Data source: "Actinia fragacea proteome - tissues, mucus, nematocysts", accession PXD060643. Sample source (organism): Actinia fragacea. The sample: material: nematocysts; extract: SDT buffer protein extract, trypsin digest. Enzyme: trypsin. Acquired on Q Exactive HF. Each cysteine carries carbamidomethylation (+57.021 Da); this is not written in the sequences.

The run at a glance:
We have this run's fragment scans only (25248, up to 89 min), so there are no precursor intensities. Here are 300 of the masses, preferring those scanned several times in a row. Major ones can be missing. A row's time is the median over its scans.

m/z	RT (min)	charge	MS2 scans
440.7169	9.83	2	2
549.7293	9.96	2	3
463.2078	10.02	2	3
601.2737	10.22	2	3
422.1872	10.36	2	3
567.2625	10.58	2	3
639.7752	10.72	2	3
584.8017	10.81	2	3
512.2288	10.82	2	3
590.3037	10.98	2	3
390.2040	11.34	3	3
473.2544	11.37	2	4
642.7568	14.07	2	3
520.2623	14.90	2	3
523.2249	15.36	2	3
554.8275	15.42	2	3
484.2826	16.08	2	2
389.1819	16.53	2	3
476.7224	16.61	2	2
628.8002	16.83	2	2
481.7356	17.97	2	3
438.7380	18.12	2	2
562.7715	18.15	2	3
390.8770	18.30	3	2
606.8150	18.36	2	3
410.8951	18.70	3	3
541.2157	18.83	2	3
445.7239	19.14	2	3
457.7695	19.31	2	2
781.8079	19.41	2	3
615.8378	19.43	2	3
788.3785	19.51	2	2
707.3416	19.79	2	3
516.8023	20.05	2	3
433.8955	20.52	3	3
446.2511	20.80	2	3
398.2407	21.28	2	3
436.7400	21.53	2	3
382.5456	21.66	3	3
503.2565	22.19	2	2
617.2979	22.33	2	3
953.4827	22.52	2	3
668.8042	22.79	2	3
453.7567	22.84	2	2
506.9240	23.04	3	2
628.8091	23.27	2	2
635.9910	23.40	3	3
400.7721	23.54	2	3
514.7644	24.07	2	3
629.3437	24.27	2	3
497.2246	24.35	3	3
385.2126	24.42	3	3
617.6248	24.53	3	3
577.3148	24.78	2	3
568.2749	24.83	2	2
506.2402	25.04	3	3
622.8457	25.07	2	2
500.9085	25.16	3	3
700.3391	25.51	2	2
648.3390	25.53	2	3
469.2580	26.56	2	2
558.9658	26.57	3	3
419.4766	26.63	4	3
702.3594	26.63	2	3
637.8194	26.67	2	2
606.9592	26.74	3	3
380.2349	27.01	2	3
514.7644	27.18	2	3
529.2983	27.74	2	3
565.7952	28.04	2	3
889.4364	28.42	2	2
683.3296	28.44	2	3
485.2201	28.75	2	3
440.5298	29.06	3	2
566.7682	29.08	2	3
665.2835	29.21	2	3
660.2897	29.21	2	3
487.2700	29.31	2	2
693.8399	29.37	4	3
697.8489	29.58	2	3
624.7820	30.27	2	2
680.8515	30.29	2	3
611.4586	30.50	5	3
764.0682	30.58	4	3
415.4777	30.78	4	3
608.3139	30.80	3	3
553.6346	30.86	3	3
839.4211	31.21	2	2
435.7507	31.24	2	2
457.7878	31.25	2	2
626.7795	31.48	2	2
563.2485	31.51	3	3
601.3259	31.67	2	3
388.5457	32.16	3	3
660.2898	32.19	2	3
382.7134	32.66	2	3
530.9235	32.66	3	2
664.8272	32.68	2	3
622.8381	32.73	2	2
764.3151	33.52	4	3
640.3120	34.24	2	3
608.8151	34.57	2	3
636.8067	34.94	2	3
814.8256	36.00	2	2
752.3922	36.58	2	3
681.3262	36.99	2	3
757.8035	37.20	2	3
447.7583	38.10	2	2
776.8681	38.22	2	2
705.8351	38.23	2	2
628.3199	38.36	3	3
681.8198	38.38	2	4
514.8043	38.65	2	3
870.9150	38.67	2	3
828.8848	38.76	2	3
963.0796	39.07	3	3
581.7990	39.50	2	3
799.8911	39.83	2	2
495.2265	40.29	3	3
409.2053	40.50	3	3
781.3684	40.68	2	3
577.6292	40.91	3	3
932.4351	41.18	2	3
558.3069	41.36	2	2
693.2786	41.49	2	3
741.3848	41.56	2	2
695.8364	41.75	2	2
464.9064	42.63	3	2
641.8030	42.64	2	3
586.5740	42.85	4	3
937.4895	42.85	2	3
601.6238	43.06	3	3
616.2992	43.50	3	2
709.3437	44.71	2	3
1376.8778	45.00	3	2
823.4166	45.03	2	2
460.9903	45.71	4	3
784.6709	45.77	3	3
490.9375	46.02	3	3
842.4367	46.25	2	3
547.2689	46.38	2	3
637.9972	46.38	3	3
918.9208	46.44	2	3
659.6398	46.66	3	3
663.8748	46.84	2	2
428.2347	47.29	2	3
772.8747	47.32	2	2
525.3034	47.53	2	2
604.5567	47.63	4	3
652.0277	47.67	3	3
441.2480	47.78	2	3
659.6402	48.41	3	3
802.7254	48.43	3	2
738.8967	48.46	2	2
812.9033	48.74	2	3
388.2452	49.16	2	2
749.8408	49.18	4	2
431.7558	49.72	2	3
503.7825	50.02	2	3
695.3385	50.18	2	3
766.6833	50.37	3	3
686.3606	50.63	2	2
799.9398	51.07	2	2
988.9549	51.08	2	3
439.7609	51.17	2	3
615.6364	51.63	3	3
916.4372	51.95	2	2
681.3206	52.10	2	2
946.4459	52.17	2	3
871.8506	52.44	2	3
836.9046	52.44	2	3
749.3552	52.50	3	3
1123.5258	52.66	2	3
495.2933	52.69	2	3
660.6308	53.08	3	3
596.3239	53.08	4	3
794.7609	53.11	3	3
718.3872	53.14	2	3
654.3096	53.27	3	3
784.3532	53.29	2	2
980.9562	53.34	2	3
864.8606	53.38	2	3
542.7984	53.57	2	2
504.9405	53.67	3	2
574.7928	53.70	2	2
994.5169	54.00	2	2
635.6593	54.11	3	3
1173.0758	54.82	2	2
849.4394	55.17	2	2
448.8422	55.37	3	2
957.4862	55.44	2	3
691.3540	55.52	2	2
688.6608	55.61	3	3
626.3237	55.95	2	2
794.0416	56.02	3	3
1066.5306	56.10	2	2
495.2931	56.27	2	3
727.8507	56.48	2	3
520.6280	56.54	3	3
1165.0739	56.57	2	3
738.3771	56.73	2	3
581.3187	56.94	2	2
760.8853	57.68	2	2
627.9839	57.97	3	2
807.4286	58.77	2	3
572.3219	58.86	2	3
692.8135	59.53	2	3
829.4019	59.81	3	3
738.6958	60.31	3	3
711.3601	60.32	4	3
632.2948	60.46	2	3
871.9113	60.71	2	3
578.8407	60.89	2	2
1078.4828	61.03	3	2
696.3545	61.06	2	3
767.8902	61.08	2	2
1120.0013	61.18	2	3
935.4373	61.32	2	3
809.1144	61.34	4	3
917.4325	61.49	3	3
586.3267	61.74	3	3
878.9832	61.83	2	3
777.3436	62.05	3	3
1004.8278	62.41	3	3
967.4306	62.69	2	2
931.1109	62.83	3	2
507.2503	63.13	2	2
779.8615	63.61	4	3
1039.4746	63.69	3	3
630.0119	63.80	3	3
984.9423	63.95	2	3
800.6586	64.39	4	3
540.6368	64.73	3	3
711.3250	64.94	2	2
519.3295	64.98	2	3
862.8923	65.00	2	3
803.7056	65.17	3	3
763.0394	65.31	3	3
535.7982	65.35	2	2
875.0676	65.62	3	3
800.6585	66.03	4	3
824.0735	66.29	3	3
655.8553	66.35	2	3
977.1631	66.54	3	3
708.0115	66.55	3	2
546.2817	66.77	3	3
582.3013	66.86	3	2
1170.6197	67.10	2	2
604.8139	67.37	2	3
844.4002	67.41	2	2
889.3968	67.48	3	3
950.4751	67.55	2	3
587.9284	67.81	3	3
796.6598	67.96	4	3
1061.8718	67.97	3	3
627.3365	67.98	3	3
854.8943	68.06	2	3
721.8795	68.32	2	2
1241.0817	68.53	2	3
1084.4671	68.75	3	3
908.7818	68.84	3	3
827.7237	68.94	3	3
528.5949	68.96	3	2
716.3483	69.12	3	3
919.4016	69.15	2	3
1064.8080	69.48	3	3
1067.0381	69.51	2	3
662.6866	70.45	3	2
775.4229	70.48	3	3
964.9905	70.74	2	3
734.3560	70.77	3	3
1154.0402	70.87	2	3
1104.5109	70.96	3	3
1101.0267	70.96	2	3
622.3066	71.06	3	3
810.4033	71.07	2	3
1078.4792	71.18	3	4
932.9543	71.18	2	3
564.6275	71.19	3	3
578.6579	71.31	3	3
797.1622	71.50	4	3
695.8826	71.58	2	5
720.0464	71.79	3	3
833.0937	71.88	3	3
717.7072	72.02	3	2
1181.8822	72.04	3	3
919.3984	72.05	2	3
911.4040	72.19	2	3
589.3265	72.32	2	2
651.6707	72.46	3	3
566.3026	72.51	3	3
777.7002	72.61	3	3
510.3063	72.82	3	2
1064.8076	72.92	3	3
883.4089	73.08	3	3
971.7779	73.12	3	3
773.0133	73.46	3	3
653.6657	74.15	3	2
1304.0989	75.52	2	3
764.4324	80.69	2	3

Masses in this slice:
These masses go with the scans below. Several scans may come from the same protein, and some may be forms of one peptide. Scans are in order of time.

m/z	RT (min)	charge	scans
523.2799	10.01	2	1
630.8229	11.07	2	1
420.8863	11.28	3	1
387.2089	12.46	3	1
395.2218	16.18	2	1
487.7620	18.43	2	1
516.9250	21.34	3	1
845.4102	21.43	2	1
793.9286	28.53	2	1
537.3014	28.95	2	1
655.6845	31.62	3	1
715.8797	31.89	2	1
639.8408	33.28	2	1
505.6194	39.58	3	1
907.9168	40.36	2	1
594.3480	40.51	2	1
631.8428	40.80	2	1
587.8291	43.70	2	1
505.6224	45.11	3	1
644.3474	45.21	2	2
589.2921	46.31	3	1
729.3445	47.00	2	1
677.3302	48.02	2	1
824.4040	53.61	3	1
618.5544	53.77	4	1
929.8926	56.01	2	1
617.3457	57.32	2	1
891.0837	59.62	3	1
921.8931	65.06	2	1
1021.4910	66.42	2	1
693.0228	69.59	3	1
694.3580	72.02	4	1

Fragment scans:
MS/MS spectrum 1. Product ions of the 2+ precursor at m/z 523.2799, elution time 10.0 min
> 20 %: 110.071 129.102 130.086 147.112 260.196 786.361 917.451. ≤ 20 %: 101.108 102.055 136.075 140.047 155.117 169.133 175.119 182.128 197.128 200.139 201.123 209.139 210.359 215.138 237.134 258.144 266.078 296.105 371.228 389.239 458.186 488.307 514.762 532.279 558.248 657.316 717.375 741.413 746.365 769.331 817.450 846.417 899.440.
ID: KAENDVELK
Confidence in the match: 99%
From: GRIP and coiled-coil domain-containing protein 2-like (LOC116301995, A0A6P8IJG5, Actinia tenebrosa)
Ions assigned: 101.108 a1 | 102.055 imm E | 129.102 y1-H2O | 130.086 y1-NH3 | 147.112 y1 | 182.128 b2-H2O | 200.139 b2 | 260.196 y2 | 371.228 y3-H2O | 389.239 y3 | 458.186 int(ENDV) | 488.307 y4 | 514.762 precursor-NH3++ | 558.248 b5 | 657.316 b6 | 717.375 y6 | 769.331 b7-NH3 | 786.361 b7 | 846.417 y7 | 899.440 b8 | 917.451 y8

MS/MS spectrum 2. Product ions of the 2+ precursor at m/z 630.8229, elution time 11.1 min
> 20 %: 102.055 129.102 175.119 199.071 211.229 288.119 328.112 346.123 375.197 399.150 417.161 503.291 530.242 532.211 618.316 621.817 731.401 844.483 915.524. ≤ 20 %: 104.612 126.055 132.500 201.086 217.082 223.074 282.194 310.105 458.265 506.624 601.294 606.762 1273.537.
ID: ESEAIIDKNNK
Confidence in the match: 99%
From: GRIP and coiled-coil domain-containing protein 2-like (LOC116301995, A0A6P8IJG5, Actinia tenebrosa)
Ions assigned: 102.055 a1 | 129.102 y1-H2O | 199.071 b2-H2O | 201.086 int(EA) | 217.082 b2 | 288.119 int(SEA) | 328.112 b3-H2O | 346.123 b3 | 375.197 y3 | 399.150 b4-H2O | 417.161 b4 | 458.265 y8++ | 503.291 y4 | 530.242 b5 | 601.294 y5-NH3 | 618.316 y5 | 621.817 precursor-H2O++ | 731.401 y6 | 844.483 y7 | 915.524 y8

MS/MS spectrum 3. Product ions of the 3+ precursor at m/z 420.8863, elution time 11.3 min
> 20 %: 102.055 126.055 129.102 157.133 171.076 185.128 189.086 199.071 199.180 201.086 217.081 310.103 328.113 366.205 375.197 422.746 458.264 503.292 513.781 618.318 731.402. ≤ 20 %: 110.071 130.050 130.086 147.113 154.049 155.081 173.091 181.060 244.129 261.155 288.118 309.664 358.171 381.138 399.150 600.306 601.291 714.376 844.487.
Same neutral mass as scan 2, at another charge and at about the same time. Recurring here: scan 2's b2, y3, y4, y5, y6, y7 and y8++.
ID: ESEAIIDKNNK
Confidence in the match: 99%
From: GRIP and coiled-coil domain-containing protein 2-like (LOC116301995, A0A6P8IJG5, Actinia tenebrosa)
Ions assigned: 102.055 a1 | 129.102 y1-H2O | 130.086 y1-NH3 | 147.113 y1 | 157.133 int(AI-CO) | 173.091 int(EA-CO) | 185.128 int(AI) | 189.086 a2 | 199.071 b2-H2O | 201.086 int(EA) | 217.081 b2 | 244.129 y2-NH3 | 261.155 y2 | 288.118 int(SEA) | 309.664 y5++ | 328.113 b3-H2O | 358.171 y3-NH3 | 366.205 y6++ | 375.197 y3 | 399.150 b4-H2O | 422.746 y7++ | 458.264 y8++ | 503.292 y4 | 513.781 y9-H2O++ | 600.306 y5-H2O | 601.291 y5-NH3 | 618.318 y5 | 714.376 y6-NH3 | 731.402 y6 | 844.487 y7

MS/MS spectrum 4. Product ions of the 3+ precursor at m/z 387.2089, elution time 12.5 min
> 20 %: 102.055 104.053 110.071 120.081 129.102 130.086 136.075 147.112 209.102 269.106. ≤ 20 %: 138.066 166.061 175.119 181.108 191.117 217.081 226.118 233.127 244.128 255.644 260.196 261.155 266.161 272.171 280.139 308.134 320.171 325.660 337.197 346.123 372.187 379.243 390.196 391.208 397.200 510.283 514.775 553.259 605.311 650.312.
ID: KAHAFSEEIK
Confidence in the match: 90%
From: GRIP and coiled-coil domain-containing protein 2-like (LOC116301995, A0A6P8IJG5, Actinia tenebrosa)
Ions assigned: 102.055 imm E | 110.071 imm H | 120.081 imm F | 129.102 y1-H2O | 130.086 y1-NH3 | 147.112 y1 | 260.196 y2 | 280.139 int(AHA) | 320.171 b3-NH3 | 337.197 b3 | 346.123 int(SEE) | 391.208 b4-NH3 | 605.311 y5

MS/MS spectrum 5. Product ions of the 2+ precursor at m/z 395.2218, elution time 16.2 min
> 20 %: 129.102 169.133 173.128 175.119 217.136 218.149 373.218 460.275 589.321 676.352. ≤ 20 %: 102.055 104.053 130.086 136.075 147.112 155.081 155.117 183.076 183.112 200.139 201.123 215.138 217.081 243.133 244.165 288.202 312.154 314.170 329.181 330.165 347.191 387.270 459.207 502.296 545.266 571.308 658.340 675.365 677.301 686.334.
ID: LSELEAK
Confidence in the match: 98%
From: GRIP and coiled-coil domain-containing protein 2-like (LOC116301995, A0A6P8IJG5, Actinia tenebrosa)
Ions assigned: 102.055 imm E | 129.102 y1-H2O | 130.086 y1-NH3 | 147.112 y1 | 173.128 a2 | 183.112 b2-H2O | 200.139 y2-H2O | 201.123 b2 | 215.138 int(EL-CO) | 217.081 int(SE) | 218.149 y2 | 243.133 int(EL) | 312.154 b3-H2O | 314.170 int(LEA) | 329.181 y3-H2O | 330.165 b3 | 347.191 y3 | 459.207 int(SELE) | 460.275 y4 | 571.308 y5-H2O | 589.321 y5 | 658.340 y6-H2O | 676.352 y6

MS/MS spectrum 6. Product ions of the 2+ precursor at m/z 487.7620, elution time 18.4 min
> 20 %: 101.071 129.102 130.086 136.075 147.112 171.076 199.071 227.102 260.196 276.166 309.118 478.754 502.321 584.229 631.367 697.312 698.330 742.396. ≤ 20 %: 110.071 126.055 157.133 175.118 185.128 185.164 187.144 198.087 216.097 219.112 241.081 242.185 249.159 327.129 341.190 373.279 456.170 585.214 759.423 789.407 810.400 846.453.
ID: QSQEEILK
Confidence in the match: 99%
From: GRIP and coiled-coil domain-containing protein 2-like (LOC116301995, A0A6P8IJG5, Actinia tenebrosa)
Ions assigned: 101.071 a1 | 129.102 y1-H2O | 130.086 y1-NH3 | 147.112 y1 | 198.087 b2-H2O | 199.071 b2-NH3 | 216.097 b2 | 242.185 y2-H2O | 260.196 y2 | 327.129 b3-NH3 | 373.279 y3 | 456.170 b4-NH3 | 478.754 precursor-H2O++ | 502.321 y4 | 584.229 b5-H2O | 585.214 b5-NH3 | 631.367 y5 | 697.312 b6-H2O | 742.396 y6-NH3 | 759.423 y6 | 810.400 b7-H2O | 846.453 y7

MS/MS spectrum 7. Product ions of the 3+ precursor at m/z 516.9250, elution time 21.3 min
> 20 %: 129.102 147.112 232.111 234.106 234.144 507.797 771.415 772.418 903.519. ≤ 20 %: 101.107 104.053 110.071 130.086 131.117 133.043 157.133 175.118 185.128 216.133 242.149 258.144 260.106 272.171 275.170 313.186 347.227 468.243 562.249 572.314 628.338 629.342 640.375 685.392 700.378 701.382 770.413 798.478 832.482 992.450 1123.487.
ID: IQALMEESEKDQK
Confidence in the match: 99%
From: GRIP and coiled-coil domain-containing protein 2-like (LOC116301995, A0A6P8IJG5, Actinia tenebrosa)
Ions assigned: 101.107 imm K | 104.053 imm M | 129.102 y1-H2O | 130.086 y1-NH3 | 147.112 y1 | 242.149 b2 | 258.144 y2-NH3 | 275.170 y2 | 313.186 b3 | 562.249 y9++ | 992.450 y8 | 1123.487 y9

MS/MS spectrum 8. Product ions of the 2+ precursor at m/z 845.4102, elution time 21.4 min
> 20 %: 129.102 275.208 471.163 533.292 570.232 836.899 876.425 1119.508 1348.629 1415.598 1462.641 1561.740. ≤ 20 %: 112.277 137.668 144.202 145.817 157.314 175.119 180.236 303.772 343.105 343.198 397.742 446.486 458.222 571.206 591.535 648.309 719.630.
ID: KVDDLNEDLDEEKK
Confidence in the match: 99%
From: GRIP and coiled-coil domain-containing protein 2-like (LOC116301995, A0A6P8IJG5, Actinia tenebrosa)
Ions assigned: 129.102 y1-H2O | 275.208 y2 | 343.198 b3 | 458.222 b4 | 533.292 y4 | 648.309 y5 | 836.899 precursor-NH3++ | 876.425 y7 | 1119.508 y9 | 1415.598 b12 | 1462.641 y12 | 1561.740 y13

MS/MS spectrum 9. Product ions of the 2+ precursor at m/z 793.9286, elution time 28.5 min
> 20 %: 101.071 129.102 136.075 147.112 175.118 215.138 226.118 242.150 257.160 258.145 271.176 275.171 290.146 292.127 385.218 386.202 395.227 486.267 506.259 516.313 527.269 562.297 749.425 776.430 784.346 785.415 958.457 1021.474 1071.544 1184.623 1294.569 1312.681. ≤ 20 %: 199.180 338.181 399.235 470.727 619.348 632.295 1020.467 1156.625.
ID: RLTDEQNTLLQQK
Confidence in the match: 99%
From: GRIP and coiled-coil domain-containing protein 2-like (LOC116301995, A0A6P8IJG5, Actinia tenebrosa)
Ions assigned: 101.071 imm Q | 129.102 y1-H2O | 147.112 y1 | 257.160 y2-H2O | 258.145 y2-NH3 | 275.171 y2 | 385.218 y3-H2O | 386.202 y3-NH3 | 470.727 b8-H2O++ | 486.267 b4 | 516.313 y4 | 527.269 b9-H2O++ | 785.415 precursor-NH3++ | 958.457 b8 | 1071.544 b9 | 1156.625 a10 | 1184.623 b10 | 1312.681 b11

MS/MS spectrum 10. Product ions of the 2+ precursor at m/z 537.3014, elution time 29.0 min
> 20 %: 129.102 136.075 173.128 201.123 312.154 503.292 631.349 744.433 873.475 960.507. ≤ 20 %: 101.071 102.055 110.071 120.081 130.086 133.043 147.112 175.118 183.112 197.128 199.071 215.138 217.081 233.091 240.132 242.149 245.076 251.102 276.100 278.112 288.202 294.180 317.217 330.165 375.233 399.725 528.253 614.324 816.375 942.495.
ID: ISELQQSLR
Confidence in the match: 99%
From: GRIP and coiled-coil domain-containing protein 2-like (LOC116301995, A0A6P8IJG5, Actinia tenebrosa)
Ions assigned: 101.071 imm Q | 102.055 imm E | 173.128 a2 | 175.118 y1 | 183.112 b2-H2O | 199.071 int(SE-H2O) | 201.123 b2 | 217.081 int(SE) | 242.149 int(LQ) | 288.202 y2 | 312.154 b3-H2O | 330.165 b3 | 375.233 y3 | 503.292 y4 | 614.324 y5-NH3 | 631.349 y5 | 744.433 y6 | 873.475 y7 | 942.495 y8-H2O | 960.507 y8

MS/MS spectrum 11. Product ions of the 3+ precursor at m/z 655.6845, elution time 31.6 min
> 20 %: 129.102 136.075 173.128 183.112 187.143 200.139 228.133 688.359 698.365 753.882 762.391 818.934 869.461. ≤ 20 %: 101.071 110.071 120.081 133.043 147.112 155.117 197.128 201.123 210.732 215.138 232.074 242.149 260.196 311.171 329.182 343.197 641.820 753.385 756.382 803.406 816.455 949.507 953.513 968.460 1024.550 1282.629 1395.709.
ID: NLTIQLEEAHKGNEQLK
Confidence in the match: 99%
From: GRIP and coiled-coil domain-containing protein 2-like (LOC116301995, A0A6P8IJG5, Actinia tenebrosa)
Ions assigned: 101.071 imm Q | 110.071 imm H | 129.102 y1-H2O | 147.112 y1 | 187.143 int(LT-CO) | 197.128 int(LT-H2O) | 200.139 a2 | 215.138 int(LT) | 228.133 b2 | 242.149 int(IQ) | 260.196 y2 | 311.171 b3-H2O | 329.182 b3 | 343.197 int(TIQ) | 641.820 y11++ | 688.359 y6 | 698.365 y12++ | 753.385 y13-H2O++ | 753.882 y13-NH3++ | 762.391 y13++ | 816.455 y7 | 818.934 y14++ | 869.461 y15++ | 953.513 y8 | 1024.550 y9 | 1282.629 y11 | 1395.709 y12

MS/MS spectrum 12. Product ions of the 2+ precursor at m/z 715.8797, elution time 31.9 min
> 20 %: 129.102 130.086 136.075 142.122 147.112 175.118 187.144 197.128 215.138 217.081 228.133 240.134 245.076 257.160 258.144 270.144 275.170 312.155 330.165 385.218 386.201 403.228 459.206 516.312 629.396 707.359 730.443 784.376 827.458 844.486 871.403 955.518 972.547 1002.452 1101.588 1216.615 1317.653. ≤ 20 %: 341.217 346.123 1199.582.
Relative to scan 9, the neutral mass is about 156.10 Da lighter. The peaks in common include scan 9's y1, y2 and y4. Shifted by that mass: that scan's b4 to 330.165 (b3 here).
ID: LTDEQNTLLQQK
Confidence in the match: 99%
From: GRIP and coiled-coil domain-containing protein 2-like (LOC116301995, A0A6P8IJG5, Actinia tenebrosa)
Ions assigned: 129.102 y1-H2O | 130.086 y1-NH3 | 147.112 y1 | 187.144 a2 | 197.128 b2-H2O | 215.138 b2 | 217.081 int(TD) | 245.076 int(DE) | 257.160 y2-H2O | 258.144 y2-NH3 | 275.170 y2 | 312.155 b3-H2O | 330.165 b3 | 346.123 int(TDE) | 385.218 y3-H2O | 386.201 y3-NH3 | 403.228 y3 | 459.206 b4 | 516.312 y4 | 629.396 y5 | 707.359 precursor-NH3++ | 730.443 y6 | 827.458 y7-NH3 | 844.486 y7 | 955.518 y8-NH3 | 972.547 y8 | 1101.588 y9 | 1199.582 y10-NH3 | 1216.615 y10 | 1317.653 y11

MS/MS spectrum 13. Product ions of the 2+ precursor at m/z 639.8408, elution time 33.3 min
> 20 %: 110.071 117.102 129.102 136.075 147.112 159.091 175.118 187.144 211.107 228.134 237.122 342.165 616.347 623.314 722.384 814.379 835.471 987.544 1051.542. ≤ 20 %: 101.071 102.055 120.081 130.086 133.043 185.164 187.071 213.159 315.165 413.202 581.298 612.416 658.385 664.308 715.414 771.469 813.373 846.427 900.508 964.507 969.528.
ID: VQSELVM(+15.99)VTTR
Confidence in the match: 99%
From: GRIP and coiled-coil domain-containing protein 2-like (LOC116301995, A0A6P8IJG5, Actinia tenebrosa)
Ions assigned: 101.071 imm Q | 102.055 imm E | 175.118 y1 | 211.107 b2-NH3 | 228.134 b2 | 315.165 b3 | 581.298 y10-H2O++ | 623.314 y5 | 658.385 y6-CH4SO | 722.384 y6 | 771.469 y7-CH4SO | 835.471 y7 | 900.508 y8-CH4SO | 964.507 y8 | 987.544 y9-CH4SO | 1051.542 y9

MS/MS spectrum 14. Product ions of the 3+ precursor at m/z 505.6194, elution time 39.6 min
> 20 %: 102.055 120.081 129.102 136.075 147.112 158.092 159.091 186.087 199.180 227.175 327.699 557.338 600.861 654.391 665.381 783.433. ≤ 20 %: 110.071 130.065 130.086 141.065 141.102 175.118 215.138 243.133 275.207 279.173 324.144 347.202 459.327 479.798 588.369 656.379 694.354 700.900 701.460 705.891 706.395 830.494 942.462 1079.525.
ID: NAELEKELEALKK
Confidence in the match: 99%
From: GRIP and coiled-coil domain-containing protein 2-like (LOC116301995, A0A6P8IJG5, Actinia tenebrosa)
Ions assigned: 102.055 imm E | 129.102 y1-H2O | 130.086 y1-NH3 | 147.112 y1 | 158.092 a2 | 186.087 b2 | 275.207 y2 | 459.327 y4 | 479.798 y8++ | 588.369 y5 | 600.861 y10++ | 656.379 y11-H2O++ | 665.381 y11++ | 700.900 y12++ | 701.460 y6 | 830.494 y7

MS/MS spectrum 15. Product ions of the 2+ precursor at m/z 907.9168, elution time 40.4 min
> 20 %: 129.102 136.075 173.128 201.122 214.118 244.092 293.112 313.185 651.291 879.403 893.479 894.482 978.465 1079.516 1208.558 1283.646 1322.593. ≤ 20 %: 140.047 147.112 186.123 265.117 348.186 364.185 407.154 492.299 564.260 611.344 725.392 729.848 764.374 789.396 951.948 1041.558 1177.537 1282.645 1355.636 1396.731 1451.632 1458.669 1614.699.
ID: SIYENQ(+0.98)TVDLSSESNK
Confidence in the match: 95%
Other contenders: SIYEN(+0.98)QTVDLSSESNK - 5%
The site of the modification is ambiguous.
From: GRIP and coiled-coil domain-containing protein 2-like (LOC116301995, A0A6P8IJG5, Actinia tenebrosa)
Ions assigned for the first candidate: 129.102 y1-H2O | 136.075 imm Y | 147.112 y1 | 173.128 a2 | 201.122 b2 | 244.092 int(EN) | 265.117 int(YE-CO) | 293.112 int(YE) | 348.186 y3 | 364.185 b3 | 407.154 int(YEN) | 564.260 y5 | 651.291 y6 | 764.374 y7 | 879.403 y8 | 978.465 y9 | 1079.516 y10 | 1208.558 y11 | 1322.593 y12 | 1451.632 y13 | 1614.699 y14

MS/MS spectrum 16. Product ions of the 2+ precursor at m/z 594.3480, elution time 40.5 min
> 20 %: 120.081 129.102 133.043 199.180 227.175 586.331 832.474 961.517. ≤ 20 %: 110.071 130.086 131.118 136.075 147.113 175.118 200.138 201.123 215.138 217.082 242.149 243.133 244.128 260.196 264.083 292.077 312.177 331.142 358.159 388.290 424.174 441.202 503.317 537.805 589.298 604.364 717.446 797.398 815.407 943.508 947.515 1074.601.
ID: IIEDLTDKLK
Confidence in the match: 99%
From: GRIP and coiled-coil domain-containing protein 2-like (LOC116301995, A0A6P8IJG5, Actinia tenebrosa)
Ions assigned: 129.102 y1-H2O | 130.086 y1-NH3 | 147.113 y1 | 199.180 a2 | 215.138 int(LT) | 217.082 int(TD) | 227.175 b2 | 243.133 int(IE) | 244.128 int(DK) | 260.196 y2 | 358.159 int(IED) | 388.290 y3 | 503.317 y4 | 537.805 y9++ | 604.364 y5 | 717.446 y6 | 832.474 y7 | 943.508 y8-H2O | 961.517 y8 | 1074.601 y9

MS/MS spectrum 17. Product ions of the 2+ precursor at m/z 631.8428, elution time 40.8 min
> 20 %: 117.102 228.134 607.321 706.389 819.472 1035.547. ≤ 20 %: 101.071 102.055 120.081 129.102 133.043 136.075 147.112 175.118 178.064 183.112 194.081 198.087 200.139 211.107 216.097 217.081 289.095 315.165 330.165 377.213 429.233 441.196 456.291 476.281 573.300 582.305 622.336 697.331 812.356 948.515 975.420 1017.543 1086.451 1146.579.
Against scan 13, the neutral mass is about 16.00 Da lighter. The peaks in common include scan 13's b2, b3 and y1. Moved by the same mass: that scan's y5 to 607.321, y6 to 706.389, y7 to 819.472, y8 to 948.515, y9 to 1035.547.
ID: VQSELVMVTTR
Confidence in the match: 99%
From: GRIP and coiled-coil domain-containing protein 2-like (LOC116301995, A0A6P8IJG5, Actinia tenebrosa)
Ions assigned: 101.071 imm Q | 102.055 imm E | 175.118 y1 | 198.087 int(QS-H2O) | 200.139 a2 | 211.107 b2-NH3 | 216.097 int(QS) | 217.081 int(SE) | 228.134 b2 | 315.165 b3 | 330.165 int(SEL) | 377.213 y3 | 429.233 int(SELV) | 476.281 y4 | 573.300 y10-H2O++ | 582.305 y10++ | 607.321 y5 | 706.389 y6 | 819.472 y7 | 948.515 y8 | 1017.543 y9-H2O | 1035.547 y9 | 1146.579 y10-NH3

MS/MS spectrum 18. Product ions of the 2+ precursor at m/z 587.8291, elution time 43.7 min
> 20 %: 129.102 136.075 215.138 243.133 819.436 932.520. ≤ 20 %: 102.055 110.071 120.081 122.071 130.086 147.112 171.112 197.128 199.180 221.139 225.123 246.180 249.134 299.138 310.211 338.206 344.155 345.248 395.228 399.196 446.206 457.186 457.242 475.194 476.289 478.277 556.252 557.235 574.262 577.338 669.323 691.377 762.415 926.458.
ID: ELIGANTMVVK
Confidence in the match: 99%
From: GRIP and coiled-coil domain-containing protein 2-like (LOC116301995, A0A6P8IJG5, Actinia tenebrosa)
Ions assigned: 102.055 a1 | 129.102 y1-H2O | 130.086 y1-NH3 | 147.112 y1 | 171.112 int(IG) | 215.138 a2 | 225.123 b2-H2O | 243.133 b2 | 246.180 y2 | 338.206 b3-H2O | 344.155 int(GANT) | 345.248 y3 | 395.228 b4-H2O | 446.206 int(NTMV) | 476.289 y4 | 577.338 y5 | 691.377 y6 | 762.415 y7 | 819.436 y8 | 932.520 y9

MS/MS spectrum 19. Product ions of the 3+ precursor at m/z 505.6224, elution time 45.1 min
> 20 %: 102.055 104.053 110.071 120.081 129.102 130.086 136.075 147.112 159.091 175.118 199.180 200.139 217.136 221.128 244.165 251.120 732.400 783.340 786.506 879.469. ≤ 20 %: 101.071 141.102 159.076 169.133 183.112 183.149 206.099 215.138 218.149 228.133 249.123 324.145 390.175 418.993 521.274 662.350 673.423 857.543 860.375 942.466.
ID: NLSASNAALDALKVK
Confidence in the match: 90%
From: GRIP and coiled-coil domain-containing protein 2-like (LOC116301995, A0A6P8IJG5, Actinia tenebrosa)
Ions assigned: 129.102 y1-H2O | 130.086 y1-NH3 | 147.112 y1 | 200.139 a2 | 228.133 b2 | 673.423 y6 | 786.506 y7 | 857.543 y8

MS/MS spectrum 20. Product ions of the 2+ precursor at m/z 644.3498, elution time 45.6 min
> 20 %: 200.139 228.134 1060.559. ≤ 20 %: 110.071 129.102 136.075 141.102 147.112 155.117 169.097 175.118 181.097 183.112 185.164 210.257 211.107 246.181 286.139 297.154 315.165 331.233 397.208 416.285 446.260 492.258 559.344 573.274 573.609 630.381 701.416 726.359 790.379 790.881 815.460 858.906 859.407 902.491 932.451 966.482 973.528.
Compared with scan 19, the neutral mass is about 227.16 Da lighter. Shared peaks include scan 19's b2 and y1. Shifted by that mass: scan 19's y6 to 446.260 (y4 here), y7 to 559.344 (y5 here), y8 to 630.381 (y6 here).
ID: NLSASNAALDALK
Confidence in the match: 99%
From: GRIP and coiled-coil domain-containing protein 2-like (LOC116301995, A0A6P8IJG5, Actinia tenebrosa)
Ions assigned: 129.102 y1-H2O | 147.112 y1 | 200.139 a2 | 211.107 b2-NH3 | 228.134 b2 | 297.154 b3-H2O | 315.165 b3 | 331.233 y3 | 446.260 y4 | 559.344 y5 | 630.381 y6 | 701.416 y7 | 815.460 y8 | 902.491 y9 | 973.528 y10 | 1060.559 y11

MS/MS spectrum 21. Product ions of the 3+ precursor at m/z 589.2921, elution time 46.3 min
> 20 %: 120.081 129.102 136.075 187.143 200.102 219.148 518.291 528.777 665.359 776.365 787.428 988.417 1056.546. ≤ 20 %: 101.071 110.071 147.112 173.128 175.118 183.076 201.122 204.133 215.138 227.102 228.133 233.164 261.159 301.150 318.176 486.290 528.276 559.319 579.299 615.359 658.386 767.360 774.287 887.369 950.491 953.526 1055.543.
ID: TIEDRDEEIFSLNGK
Confidence in the match: 99%
From: GRIP and coiled-coil domain-containing protein 2-like (LOC116301995, A0A6P8IJG5, Actinia tenebrosa)
Ions assigned: 120.081 imm F | 129.102 y1-H2O | 147.112 y1 | 173.128 int(SL-CO) | 187.143 a2 | 201.122 int(SL) | 204.133 y2 | 215.138 b2 | 228.133 int(LN) | 233.164 int(IF-CO) | 261.159 int(IF) | 301.150 y3-NH3 | 318.176 y3 | 518.291 y5 | 665.359 y6 | 767.360 y13-H2O++ | 776.365 y13++ | 988.417 b8

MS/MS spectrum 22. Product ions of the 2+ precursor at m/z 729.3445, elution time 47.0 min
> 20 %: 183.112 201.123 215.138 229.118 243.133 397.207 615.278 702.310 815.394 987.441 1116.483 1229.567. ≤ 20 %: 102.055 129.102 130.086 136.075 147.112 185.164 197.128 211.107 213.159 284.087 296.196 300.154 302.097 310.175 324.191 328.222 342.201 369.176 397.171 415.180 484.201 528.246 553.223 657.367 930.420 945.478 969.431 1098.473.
ID: EVIEGDLSSMSYK
Confidence in the match: 99%
From: GRIP and coiled-coil domain-containing protein 2-like (LOC116301995, A0A6P8IJG5, Actinia tenebrosa)
Ions assigned: 102.055 a1 | 129.102 y1-H2O | 130.086 y1-NH3 | 136.075 imm Y | 147.112 y1 | 185.164 int(VI-CO) | 201.123 a2 | 211.107 b2-H2O | 213.159 int(VI) | 215.138 int(IE-CO) | 229.118 b2 | 243.133 int(IE) | 284.087 int(EGD-H2O) | 300.154 int(IEG) | 302.097 int(EGD) | 310.175 y2 | 324.191 b3-H2O | 342.201 b3 | 397.207 y3 | 415.180 int(IEGD) | 528.246 y4 | 615.278 y5 | 702.310 y6 | 815.394 y7 | 930.420 y8 | 969.431 y9-H2O | 987.441 y9 | 1098.473 y10-H2O | 1116.483 y10 | 1229.567 y11

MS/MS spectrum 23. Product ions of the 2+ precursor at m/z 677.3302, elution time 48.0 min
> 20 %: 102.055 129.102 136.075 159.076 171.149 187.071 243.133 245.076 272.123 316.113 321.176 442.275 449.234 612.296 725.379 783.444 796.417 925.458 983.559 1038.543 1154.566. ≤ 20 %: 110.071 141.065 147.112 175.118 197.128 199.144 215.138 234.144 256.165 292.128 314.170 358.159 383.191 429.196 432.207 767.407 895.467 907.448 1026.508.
ID: ADELEALYQSSK
Confidence in the match: 99%
From: GRIP and coiled-coil domain-containing protein 2-like (LOC116301995, A0A6P8IJG5, Actinia tenebrosa)
Ions assigned: 102.055 imm E | 129.102 y1-H2O | 136.075 imm Y | 147.112 y1 | 159.076 a2 | 187.071 b2 | 215.138 int(EL-CO) | 234.144 y2 | 243.133 int(EL) | 245.076 int(DE) | 292.128 int(YQ) | 314.170 int(LEA) | 316.113 b3 | 321.176 y3 | 358.159 int(DEL) | 429.196 b4 | 432.207 y4-NH3 | 449.234 y4 | 612.296 y5 | 725.379 y6 | 796.417 y7 | 907.448 y8-H2O | 925.458 y8 | 1038.543 y9

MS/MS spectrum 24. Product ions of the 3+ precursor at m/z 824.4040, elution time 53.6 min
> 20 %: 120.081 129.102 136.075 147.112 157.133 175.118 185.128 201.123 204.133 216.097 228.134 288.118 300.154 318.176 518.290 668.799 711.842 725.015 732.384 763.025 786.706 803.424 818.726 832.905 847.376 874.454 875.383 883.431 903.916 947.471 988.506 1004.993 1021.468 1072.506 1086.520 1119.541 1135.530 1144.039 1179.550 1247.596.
Against scan 21, this peptide measures about 705.34 Da heavier. Shared peaks include scan 21's y1, y2, y3 and y5.
ID: IADYDKTIEDRDEEIFSLNGK
Confidence in the match: 99%
From: GRIP and coiled-coil domain-containing protein 2-like (LOC116301995, A0A6P8IJG5, Actinia tenebrosa)
Ions assigned: 120.081 imm F | 129.102 y1-H2O | 136.075 imm Y | 147.112 y1 | 157.133 a2 | 185.128 b2 | 201.123 int(SL) | 204.133 y2 | 228.134 int(LN) | 300.154 b3 | 318.176 y3 | 518.290 y5 | 711.842 y12++ | 763.025 y19+++ | 786.706 y20+++ | 818.726 precursor-NH3+++ | 832.905 y14++ | 847.376 b14++ | 883.431 y15++ | 903.916 b15++ | 947.471 y16++ | 1004.993 y17++ | 1086.520 y18++ | 1135.530 y19-NH3++ | 1144.039 y19++ | 1179.550 y20++
Looks chimeric with: TADLQMNAADESLLR, 2+, precursor 824.40. Ions: 175.118 y1 | 288.118 b3 | 732.384 y6 | 803.424 y7 | 874.454 y8 | 988.506 y9 | 1119.541 y10 | 1247.596 y11

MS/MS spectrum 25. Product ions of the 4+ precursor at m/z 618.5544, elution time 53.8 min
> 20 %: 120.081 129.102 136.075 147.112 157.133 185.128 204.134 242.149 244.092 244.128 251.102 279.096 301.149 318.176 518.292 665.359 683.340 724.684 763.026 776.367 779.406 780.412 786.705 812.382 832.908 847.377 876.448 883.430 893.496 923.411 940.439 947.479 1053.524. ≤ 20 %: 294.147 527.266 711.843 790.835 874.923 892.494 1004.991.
The same neutral mass as scan 24, in a different charge state and at about the same time. Recurring here: scan 24's y5, y12++, y14++, y15++, y16++, y17++, y19+++ and y20+++.
ID: IADYDKTIEDRDEEIFSLNGK
Confidence in the match: 99%
From: GRIP and coiled-coil domain-containing protein 2-like (LOC116301995, A0A6P8IJG5, Actinia tenebrosa)
Ions assigned: 120.081 imm F | 129.102 y1-H2O | 136.075 imm Y | 147.112 y1 | 157.133 a2 | 185.128 b2 | 204.134 y2 | 244.128 int(DK) | 251.102 int(DY-CO) | 279.096 int(DY) | 301.149 y3-NH3 | 318.176 y3 | 518.292 y5 | 665.359 y6 | 711.843 y12++ | 724.684 y18+++ | 763.026 y19+++ | 776.367 y13++ | 786.705 y20+++ | 832.908 y14++ | 847.377 b14++ | 874.923 y15-NH3++ | 883.430 y15++ | 947.479 y16++ | 1004.991 y17++

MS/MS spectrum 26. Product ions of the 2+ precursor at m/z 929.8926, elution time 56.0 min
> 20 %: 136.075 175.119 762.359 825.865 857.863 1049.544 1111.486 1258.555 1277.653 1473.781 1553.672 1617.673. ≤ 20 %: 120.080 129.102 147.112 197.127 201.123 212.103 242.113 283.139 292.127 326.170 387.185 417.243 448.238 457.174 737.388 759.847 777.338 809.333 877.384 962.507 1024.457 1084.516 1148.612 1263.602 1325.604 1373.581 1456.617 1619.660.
ID: SGPPM(+15.99)DFSFDSEELER
Confidence in the match: 65%
Other contenders: SGPP(+15.99)MDFSFDSEELER - 30%
The site of the modification is ambiguous.
From: GRIP and coiled-coil domain-containing protein 2-like (LOC116301995, A0A6P8IJG5, Actinia tenebrosa)
Ions assigned for the first candidate: 120.080 imm F | 175.119 y1 | 242.113 b3 | 417.243 y3 | 457.174 int(PPM(+15.99)D) | 762.359 y6 | 777.338 y13-CH4SO++ | 809.333 y13++ | 825.865 y14-CH4SO++ | 857.863 y14++ | 877.384 y7 | 1024.457 y8 | 1111.486 y9 | 1258.555 y10 | 1373.581 y11 | 1456.617 y12-CH4SO | 1553.672 y13-CH4SO | 1617.673 y13

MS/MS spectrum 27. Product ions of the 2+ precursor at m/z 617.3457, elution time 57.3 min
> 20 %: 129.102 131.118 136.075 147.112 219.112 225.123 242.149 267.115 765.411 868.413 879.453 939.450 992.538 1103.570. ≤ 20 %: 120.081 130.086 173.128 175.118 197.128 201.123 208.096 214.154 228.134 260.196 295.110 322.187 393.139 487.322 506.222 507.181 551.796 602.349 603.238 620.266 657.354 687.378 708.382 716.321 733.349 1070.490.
ID: LQLNYDNLLK
Confidence in the match: 99%
From: GRIP and coiled-coil domain-containing protein 2-like (LOC116301995, A0A6P8IJG5, Actinia tenebrosa)
Ions assigned: 129.102 y1-H2O | 130.086 y1-NH3 | 136.075 imm Y | 147.112 y1 | 214.154 a2 | 225.123 b2-NH3 | 228.134 int(LN) | 242.149 b2 | 260.196 y2 | 393.139 int(NYD) | 487.322 y4 | 506.222 int(LNYD) | 507.181 int(NYDN) | 551.796 y9-H2O++ | 602.349 y5 | 765.411 y6 | 879.453 y7 | 992.538 y8 | 1103.570 y9-NH3

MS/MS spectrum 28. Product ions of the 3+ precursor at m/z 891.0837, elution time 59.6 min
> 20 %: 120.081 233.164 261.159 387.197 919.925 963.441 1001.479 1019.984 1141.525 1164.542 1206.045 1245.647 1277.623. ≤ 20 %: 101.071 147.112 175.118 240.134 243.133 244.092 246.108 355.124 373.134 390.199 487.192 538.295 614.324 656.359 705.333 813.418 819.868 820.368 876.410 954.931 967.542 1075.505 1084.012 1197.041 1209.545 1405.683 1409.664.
ID: FLEDQLSSLNDSLNYQREENEK
Confidence in the match: 99%
From: GRIP and coiled-coil domain-containing protein 2-like (LOC116301995, A0A6P8IJG5, Actinia tenebrosa)
Ions assigned: 101.071 imm Q | 120.081 imm F | 147.112 y1 | 233.164 a2 | 243.133 int(LE) | 244.092 int(DQ) | 261.159 b2 | 355.124 int(EDQ-H2O) | 373.134 int(EDQ) | 390.199 b3 | 705.333 y11++ | 819.868 y13++ | 820.368 y13++ isotope | 876.410 y14++ | 919.925 y15++ | 954.931 y16-NH3++ | 963.441 y16++ | 1019.984 y17++ | 1075.505 y18-NH3++ | 1084.012 y18++ | 1141.525 b19++ | 1197.041 y20-H2O++ | 1206.045 y20++ | 1209.545 y9 | 1409.664 y11

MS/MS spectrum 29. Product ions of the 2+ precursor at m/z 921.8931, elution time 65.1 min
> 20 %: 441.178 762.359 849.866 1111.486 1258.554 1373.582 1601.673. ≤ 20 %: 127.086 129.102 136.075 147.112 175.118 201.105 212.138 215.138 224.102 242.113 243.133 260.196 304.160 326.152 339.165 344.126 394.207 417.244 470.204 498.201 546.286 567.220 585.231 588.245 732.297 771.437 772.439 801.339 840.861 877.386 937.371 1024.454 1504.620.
ID: SGPPMDFSFDSEELER
Confidence in the match: 99%
From: GRIP and coiled-coil domain-containing protein 2-like (LOC116301995, A0A6P8IJG5, Actinia tenebrosa)
Ions assigned: 175.118 y1 | 215.138 int(EL-CO) | 224.102 b3-H2O | 242.113 b3 | 243.133 int(EL) | 304.160 y2 | 326.152 int(PPM) | 339.165 b4 | 344.126 int(PMD) | 417.244 y3 | 441.178 int(PPMD) | 470.204 b5 | 546.286 y4 | 567.220 b6-H2O | 585.231 b6 | 588.245 int(PPMDF) | 732.297 b7 | 762.359 y6 | 801.339 y13++ | 840.861 y14-H2O++ | 849.866 y14++ | 877.386 y7 | 1024.454 y8 | 1111.486 y9 | 1258.554 y10 | 1373.582 y11 | 1504.620 y12 | 1601.673 y13

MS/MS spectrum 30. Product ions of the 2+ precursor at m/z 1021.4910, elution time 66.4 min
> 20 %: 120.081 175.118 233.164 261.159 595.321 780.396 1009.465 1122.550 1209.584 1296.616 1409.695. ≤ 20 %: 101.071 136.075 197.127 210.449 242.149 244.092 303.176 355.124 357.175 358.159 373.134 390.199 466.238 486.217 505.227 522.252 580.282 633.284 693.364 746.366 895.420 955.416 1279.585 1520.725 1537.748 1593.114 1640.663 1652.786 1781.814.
Relative to scan 28, the neutral mass is about 629.26 Da lighter. The peaks in common include that scan's b2 and b3. Shifted by that mass: that scan's y9 to 580.282 (y4 here), y11 to 780.396 (y6 here).
ID: FLEDQLSSLNDSLNYQR
Confidence in the match: 99%
From: GRIP and coiled-coil domain-containing protein 2-like (LOC116301995, A0A6P8IJG5, Actinia tenebrosa)
Ions assigned: 101.071 imm Q | 120.081 imm F | 136.075 imm Y | 175.118 y1 | 233.164 a2 | 242.149 int(QL) | 244.092 int(DQ) | 261.159 b2 | 303.176 y2 | 355.124 int(EDQ-H2O) | 357.175 int(DQL) | 358.159 int(LED) | 373.134 int(EDQ) | 390.199 b3 | 466.238 y3 | 486.217 int(LEDQ) | 505.227 b4 | 580.282 y4 | 633.284 b5 | 693.364 y5 | 746.366 b6 | 780.396 y6 | 895.420 y7 | 1009.465 y8 | 1122.550 y9 | 1209.584 y10 | 1279.585 y11-NH3 | 1296.616 y11 | 1409.695 y12 | 1520.725 y13-NH3 | 1537.748 y13 | 1652.786 y14 | 1781.814 y15

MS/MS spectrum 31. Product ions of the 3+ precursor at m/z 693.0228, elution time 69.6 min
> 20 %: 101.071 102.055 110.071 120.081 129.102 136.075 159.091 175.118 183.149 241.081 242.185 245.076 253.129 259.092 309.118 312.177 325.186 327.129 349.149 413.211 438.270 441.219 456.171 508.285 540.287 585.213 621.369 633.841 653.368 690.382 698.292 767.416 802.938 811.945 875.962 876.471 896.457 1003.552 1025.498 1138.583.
ID: (-17.03)-QSQEEILKIEENLVEHR
Confidence in the match: 99%
From: GRIP and coiled-coil domain-containing protein 2-like (LOC116301995, A0A6P8IJG5, Actinia tenebrosa)
Ions assigned: 101.071 imm Q | 102.055 imm E | 110.071 imm H | 175.118 y1 | 241.081 int(EE-H2O) | 242.185 int(LK) | 259.092 int(EE) | 309.118 b3-H2O | 312.177 y2 | 327.129 b3 | 441.219 y3 | 456.171 b4 | 540.287 y4 | 585.213 b5 | 633.841 y10++ | 653.368 y5 | 690.382 y11++ | 698.292 b6 | 767.416 y6 | 802.938 y13-NH3++ | 875.962 y14++ | 876.471 y14++ isotope | 896.457 y7 | 1025.498 y8 | 1138.583 y9

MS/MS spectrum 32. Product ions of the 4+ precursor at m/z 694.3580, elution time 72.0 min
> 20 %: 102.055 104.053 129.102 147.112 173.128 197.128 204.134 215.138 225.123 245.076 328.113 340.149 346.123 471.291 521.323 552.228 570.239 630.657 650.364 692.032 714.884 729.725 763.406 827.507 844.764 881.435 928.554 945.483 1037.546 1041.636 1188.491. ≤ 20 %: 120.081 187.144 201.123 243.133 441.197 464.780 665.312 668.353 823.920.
ID: ELDETLAIKDSMEEELTSLRPAVGK
Confidence in the match: 99%
From: GRIP and coiled-coil domain-containing protein 2-like (LOC116301995, A0A6P8IJG5, Actinia tenebrosa)
Ions assigned: 102.055 a1 | 104.053 imm M | 129.102 y1-H2O | 147.112 y1 | 173.128 int(SL-CO) | 201.123 int(SL) | 204.134 y2 | 215.138 a2 | 225.123 b2-H2O | 243.133 b2 | 245.076 int(DE) | 328.113 int(DET-H2O) | 340.149 b3-H2O | 346.123 int(DET) | 464.780 y9++ | 471.291 y5 | 521.323 y10++ | 570.239 b5-H2O | 630.657 y17+++ | 650.364 y12++ | 665.312 b12-NH3++ | 668.353 y18+++ | 692.032 y19+++ | 714.884 y13++ | 729.725 y20+++ | 763.406 y21+++ | 823.920 y15++ | 827.507 y8 | 844.764 y23+++ | 881.435 y16++ | 928.554 y9 | 945.483 y17++ | 1037.546 y19++ | 1041.636 y10

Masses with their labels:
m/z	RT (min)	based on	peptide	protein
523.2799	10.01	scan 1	KAENDVELK	GRIP and coiled-coil domain-containing protein 2-like (A0A6P8IJG5)
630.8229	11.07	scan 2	ESEAIIDKNNK	GRIP and coiled-coil domain-containing protein 2-like (A0A6P8IJG5)
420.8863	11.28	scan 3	ESEAIIDKNNK	GRIP and coiled-coil domain-containing protein 2-like (A0A6P8IJG5)
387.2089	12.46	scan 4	KAHAFSEEIK	GRIP and coiled-coil domain-containing protein 2-like (A0A6P8IJG5)
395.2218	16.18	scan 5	LSELEAK	GRIP and coiled-coil domain-containing protein 2-like (A0A6P8IJG5)
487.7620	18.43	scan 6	QSQEEILK	GRIP and coiled-coil domain-containing protein 2-like (A0A6P8IJG5)
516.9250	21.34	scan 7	IQALMEESEKDQK	GRIP and coiled-coil domain-containing protein 2-like (A0A6P8IJG5)
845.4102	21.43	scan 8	KVDDLNEDLDEEKK	GRIP and coiled-coil domain-containing protein 2-like (A0A6P8IJG5)
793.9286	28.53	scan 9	RLTDEQNTLLQQK	GRIP and coiled-coil domain-containing protein 2-like (A0A6P8IJG5)
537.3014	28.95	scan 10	ISELQQSLR	GRIP and coiled-coil domain-containing protein 2-like (A0A6P8IJG5)
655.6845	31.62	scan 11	NLTIQLEEAHKGNEQLK	GRIP and coiled-coil domain-containing protein 2-like (A0A6P8IJG5)
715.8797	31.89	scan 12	LTDEQNTLLQQK	GRIP and coiled-coil domain-containing protein 2-like (A0A6P8IJG5)
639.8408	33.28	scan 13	VQSELVM(+15.99)VTTR	GRIP and coiled-coil domain-containing protein 2-like (A0A6P8IJG5)
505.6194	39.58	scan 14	NAELEKELEALKK	GRIP and coiled-coil domain-containing protein 2-like (A0A6P8IJG5)
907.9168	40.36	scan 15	SIYENQ(+0.98)TVDLSSESNK (site uncertain)	GRIP and coiled-coil domain-containing protein 2-like (A0A6P8IJG5)
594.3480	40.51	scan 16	IIEDLTDKLK	GRIP and coiled-coil domain-containing protein 2-like (A0A6P8IJG5)
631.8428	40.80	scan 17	VQSELVMVTTR	GRIP and coiled-coil domain-containing protein 2-like (A0A6P8IJG5)
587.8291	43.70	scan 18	ELIGANTMVVK	GRIP and coiled-coil domain-containing protein 2-like (A0A6P8IJG5)
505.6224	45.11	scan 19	NLSASNAALDALKVK	GRIP and coiled-coil domain-containing protein 2-like (A0A6P8IJG5)
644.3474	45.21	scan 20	NLSASNAALDALK	GRIP and coiled-coil domain-containing protein 2-like (A0A6P8IJG5)
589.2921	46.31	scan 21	TIEDRDEEIFSLNGK	GRIP and coiled-coil domain-containing protein 2-like (A0A6P8IJG5)
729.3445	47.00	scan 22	EVIEGDLSSMSYK	GRIP and coiled-coil domain-containing protein 2-like (A0A6P8IJG5)
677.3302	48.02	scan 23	ADELEALYQSSK	GRIP and coiled-coil domain-containing protein 2-like (A0A6P8IJG5)
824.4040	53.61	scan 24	IADYDKTIEDRDEEIFSLNGK	GRIP and coiled-coil domain-containing protein 2-like (A0A6P8IJG5)
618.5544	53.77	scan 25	IADYDKTIEDRDEEIFSLNGK	GRIP and coiled-coil domain-containing protein 2-like (A0A6P8IJG5)
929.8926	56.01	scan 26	SGPPM(+15.99)DFSFDSEELER (site uncertain)	GRIP and coiled-coil domain-containing protein 2-like (A0A6P8IJG5)
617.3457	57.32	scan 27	LQLNYDNLLK	GRIP and coiled-coil domain-containing protein 2-like (A0A6P8IJG5)
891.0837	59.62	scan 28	FLEDQLSSLNDSLNYQREENEK	GRIP and coiled-coil domain-containing protein 2-like (A0A6P8IJG5)
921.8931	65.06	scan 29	SGPPMDFSFDSEELER	GRIP and coiled-coil domain-containing protein 2-like (A0A6P8IJG5)
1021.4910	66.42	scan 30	FLEDQLSSLNDSLNYQR	GRIP and coiled-coil domain-containing protein 2-like (A0A6P8IJG5)
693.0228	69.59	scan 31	(-17.03)-QSQEEILKIEENLVEHR	GRIP and coiled-coil domain-containing protein 2-like (A0A6P8IJG5)
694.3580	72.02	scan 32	ELDETLAIKDSMEEELTSLRPAVGK	GRIP and coiled-coil domain-containing protein 2-like (A0A6P8IJG5)

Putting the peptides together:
- Scans 1, 2, 3, 4, 5, 6, 7, 8, 9, 10, 11, 12, 13, 14, 15, 16, 17, 18, 19, 20, 21, 22, 23, 24, 25, 26, 27, 28, 29, 30, 31 and 32: 28 peptides of GRIP and coiled-coil domain-containing protein 2-like (LOC116301995, A0A6P8IJG5, Actinia tenebrosa). These scans cover residues 145-154, 180-190, 198-208, 230-238, 247-256, 311-326, 396-412, 429-449, 499-505, 514-526, 542-557, 596-609, 627-635, 767-791, 872-886, 916-928, 977-986, 1070-1081, 1184-1200, 1226-1247, 1343-1355, 1430-1440 and 1466-1478 of its 2836 residues.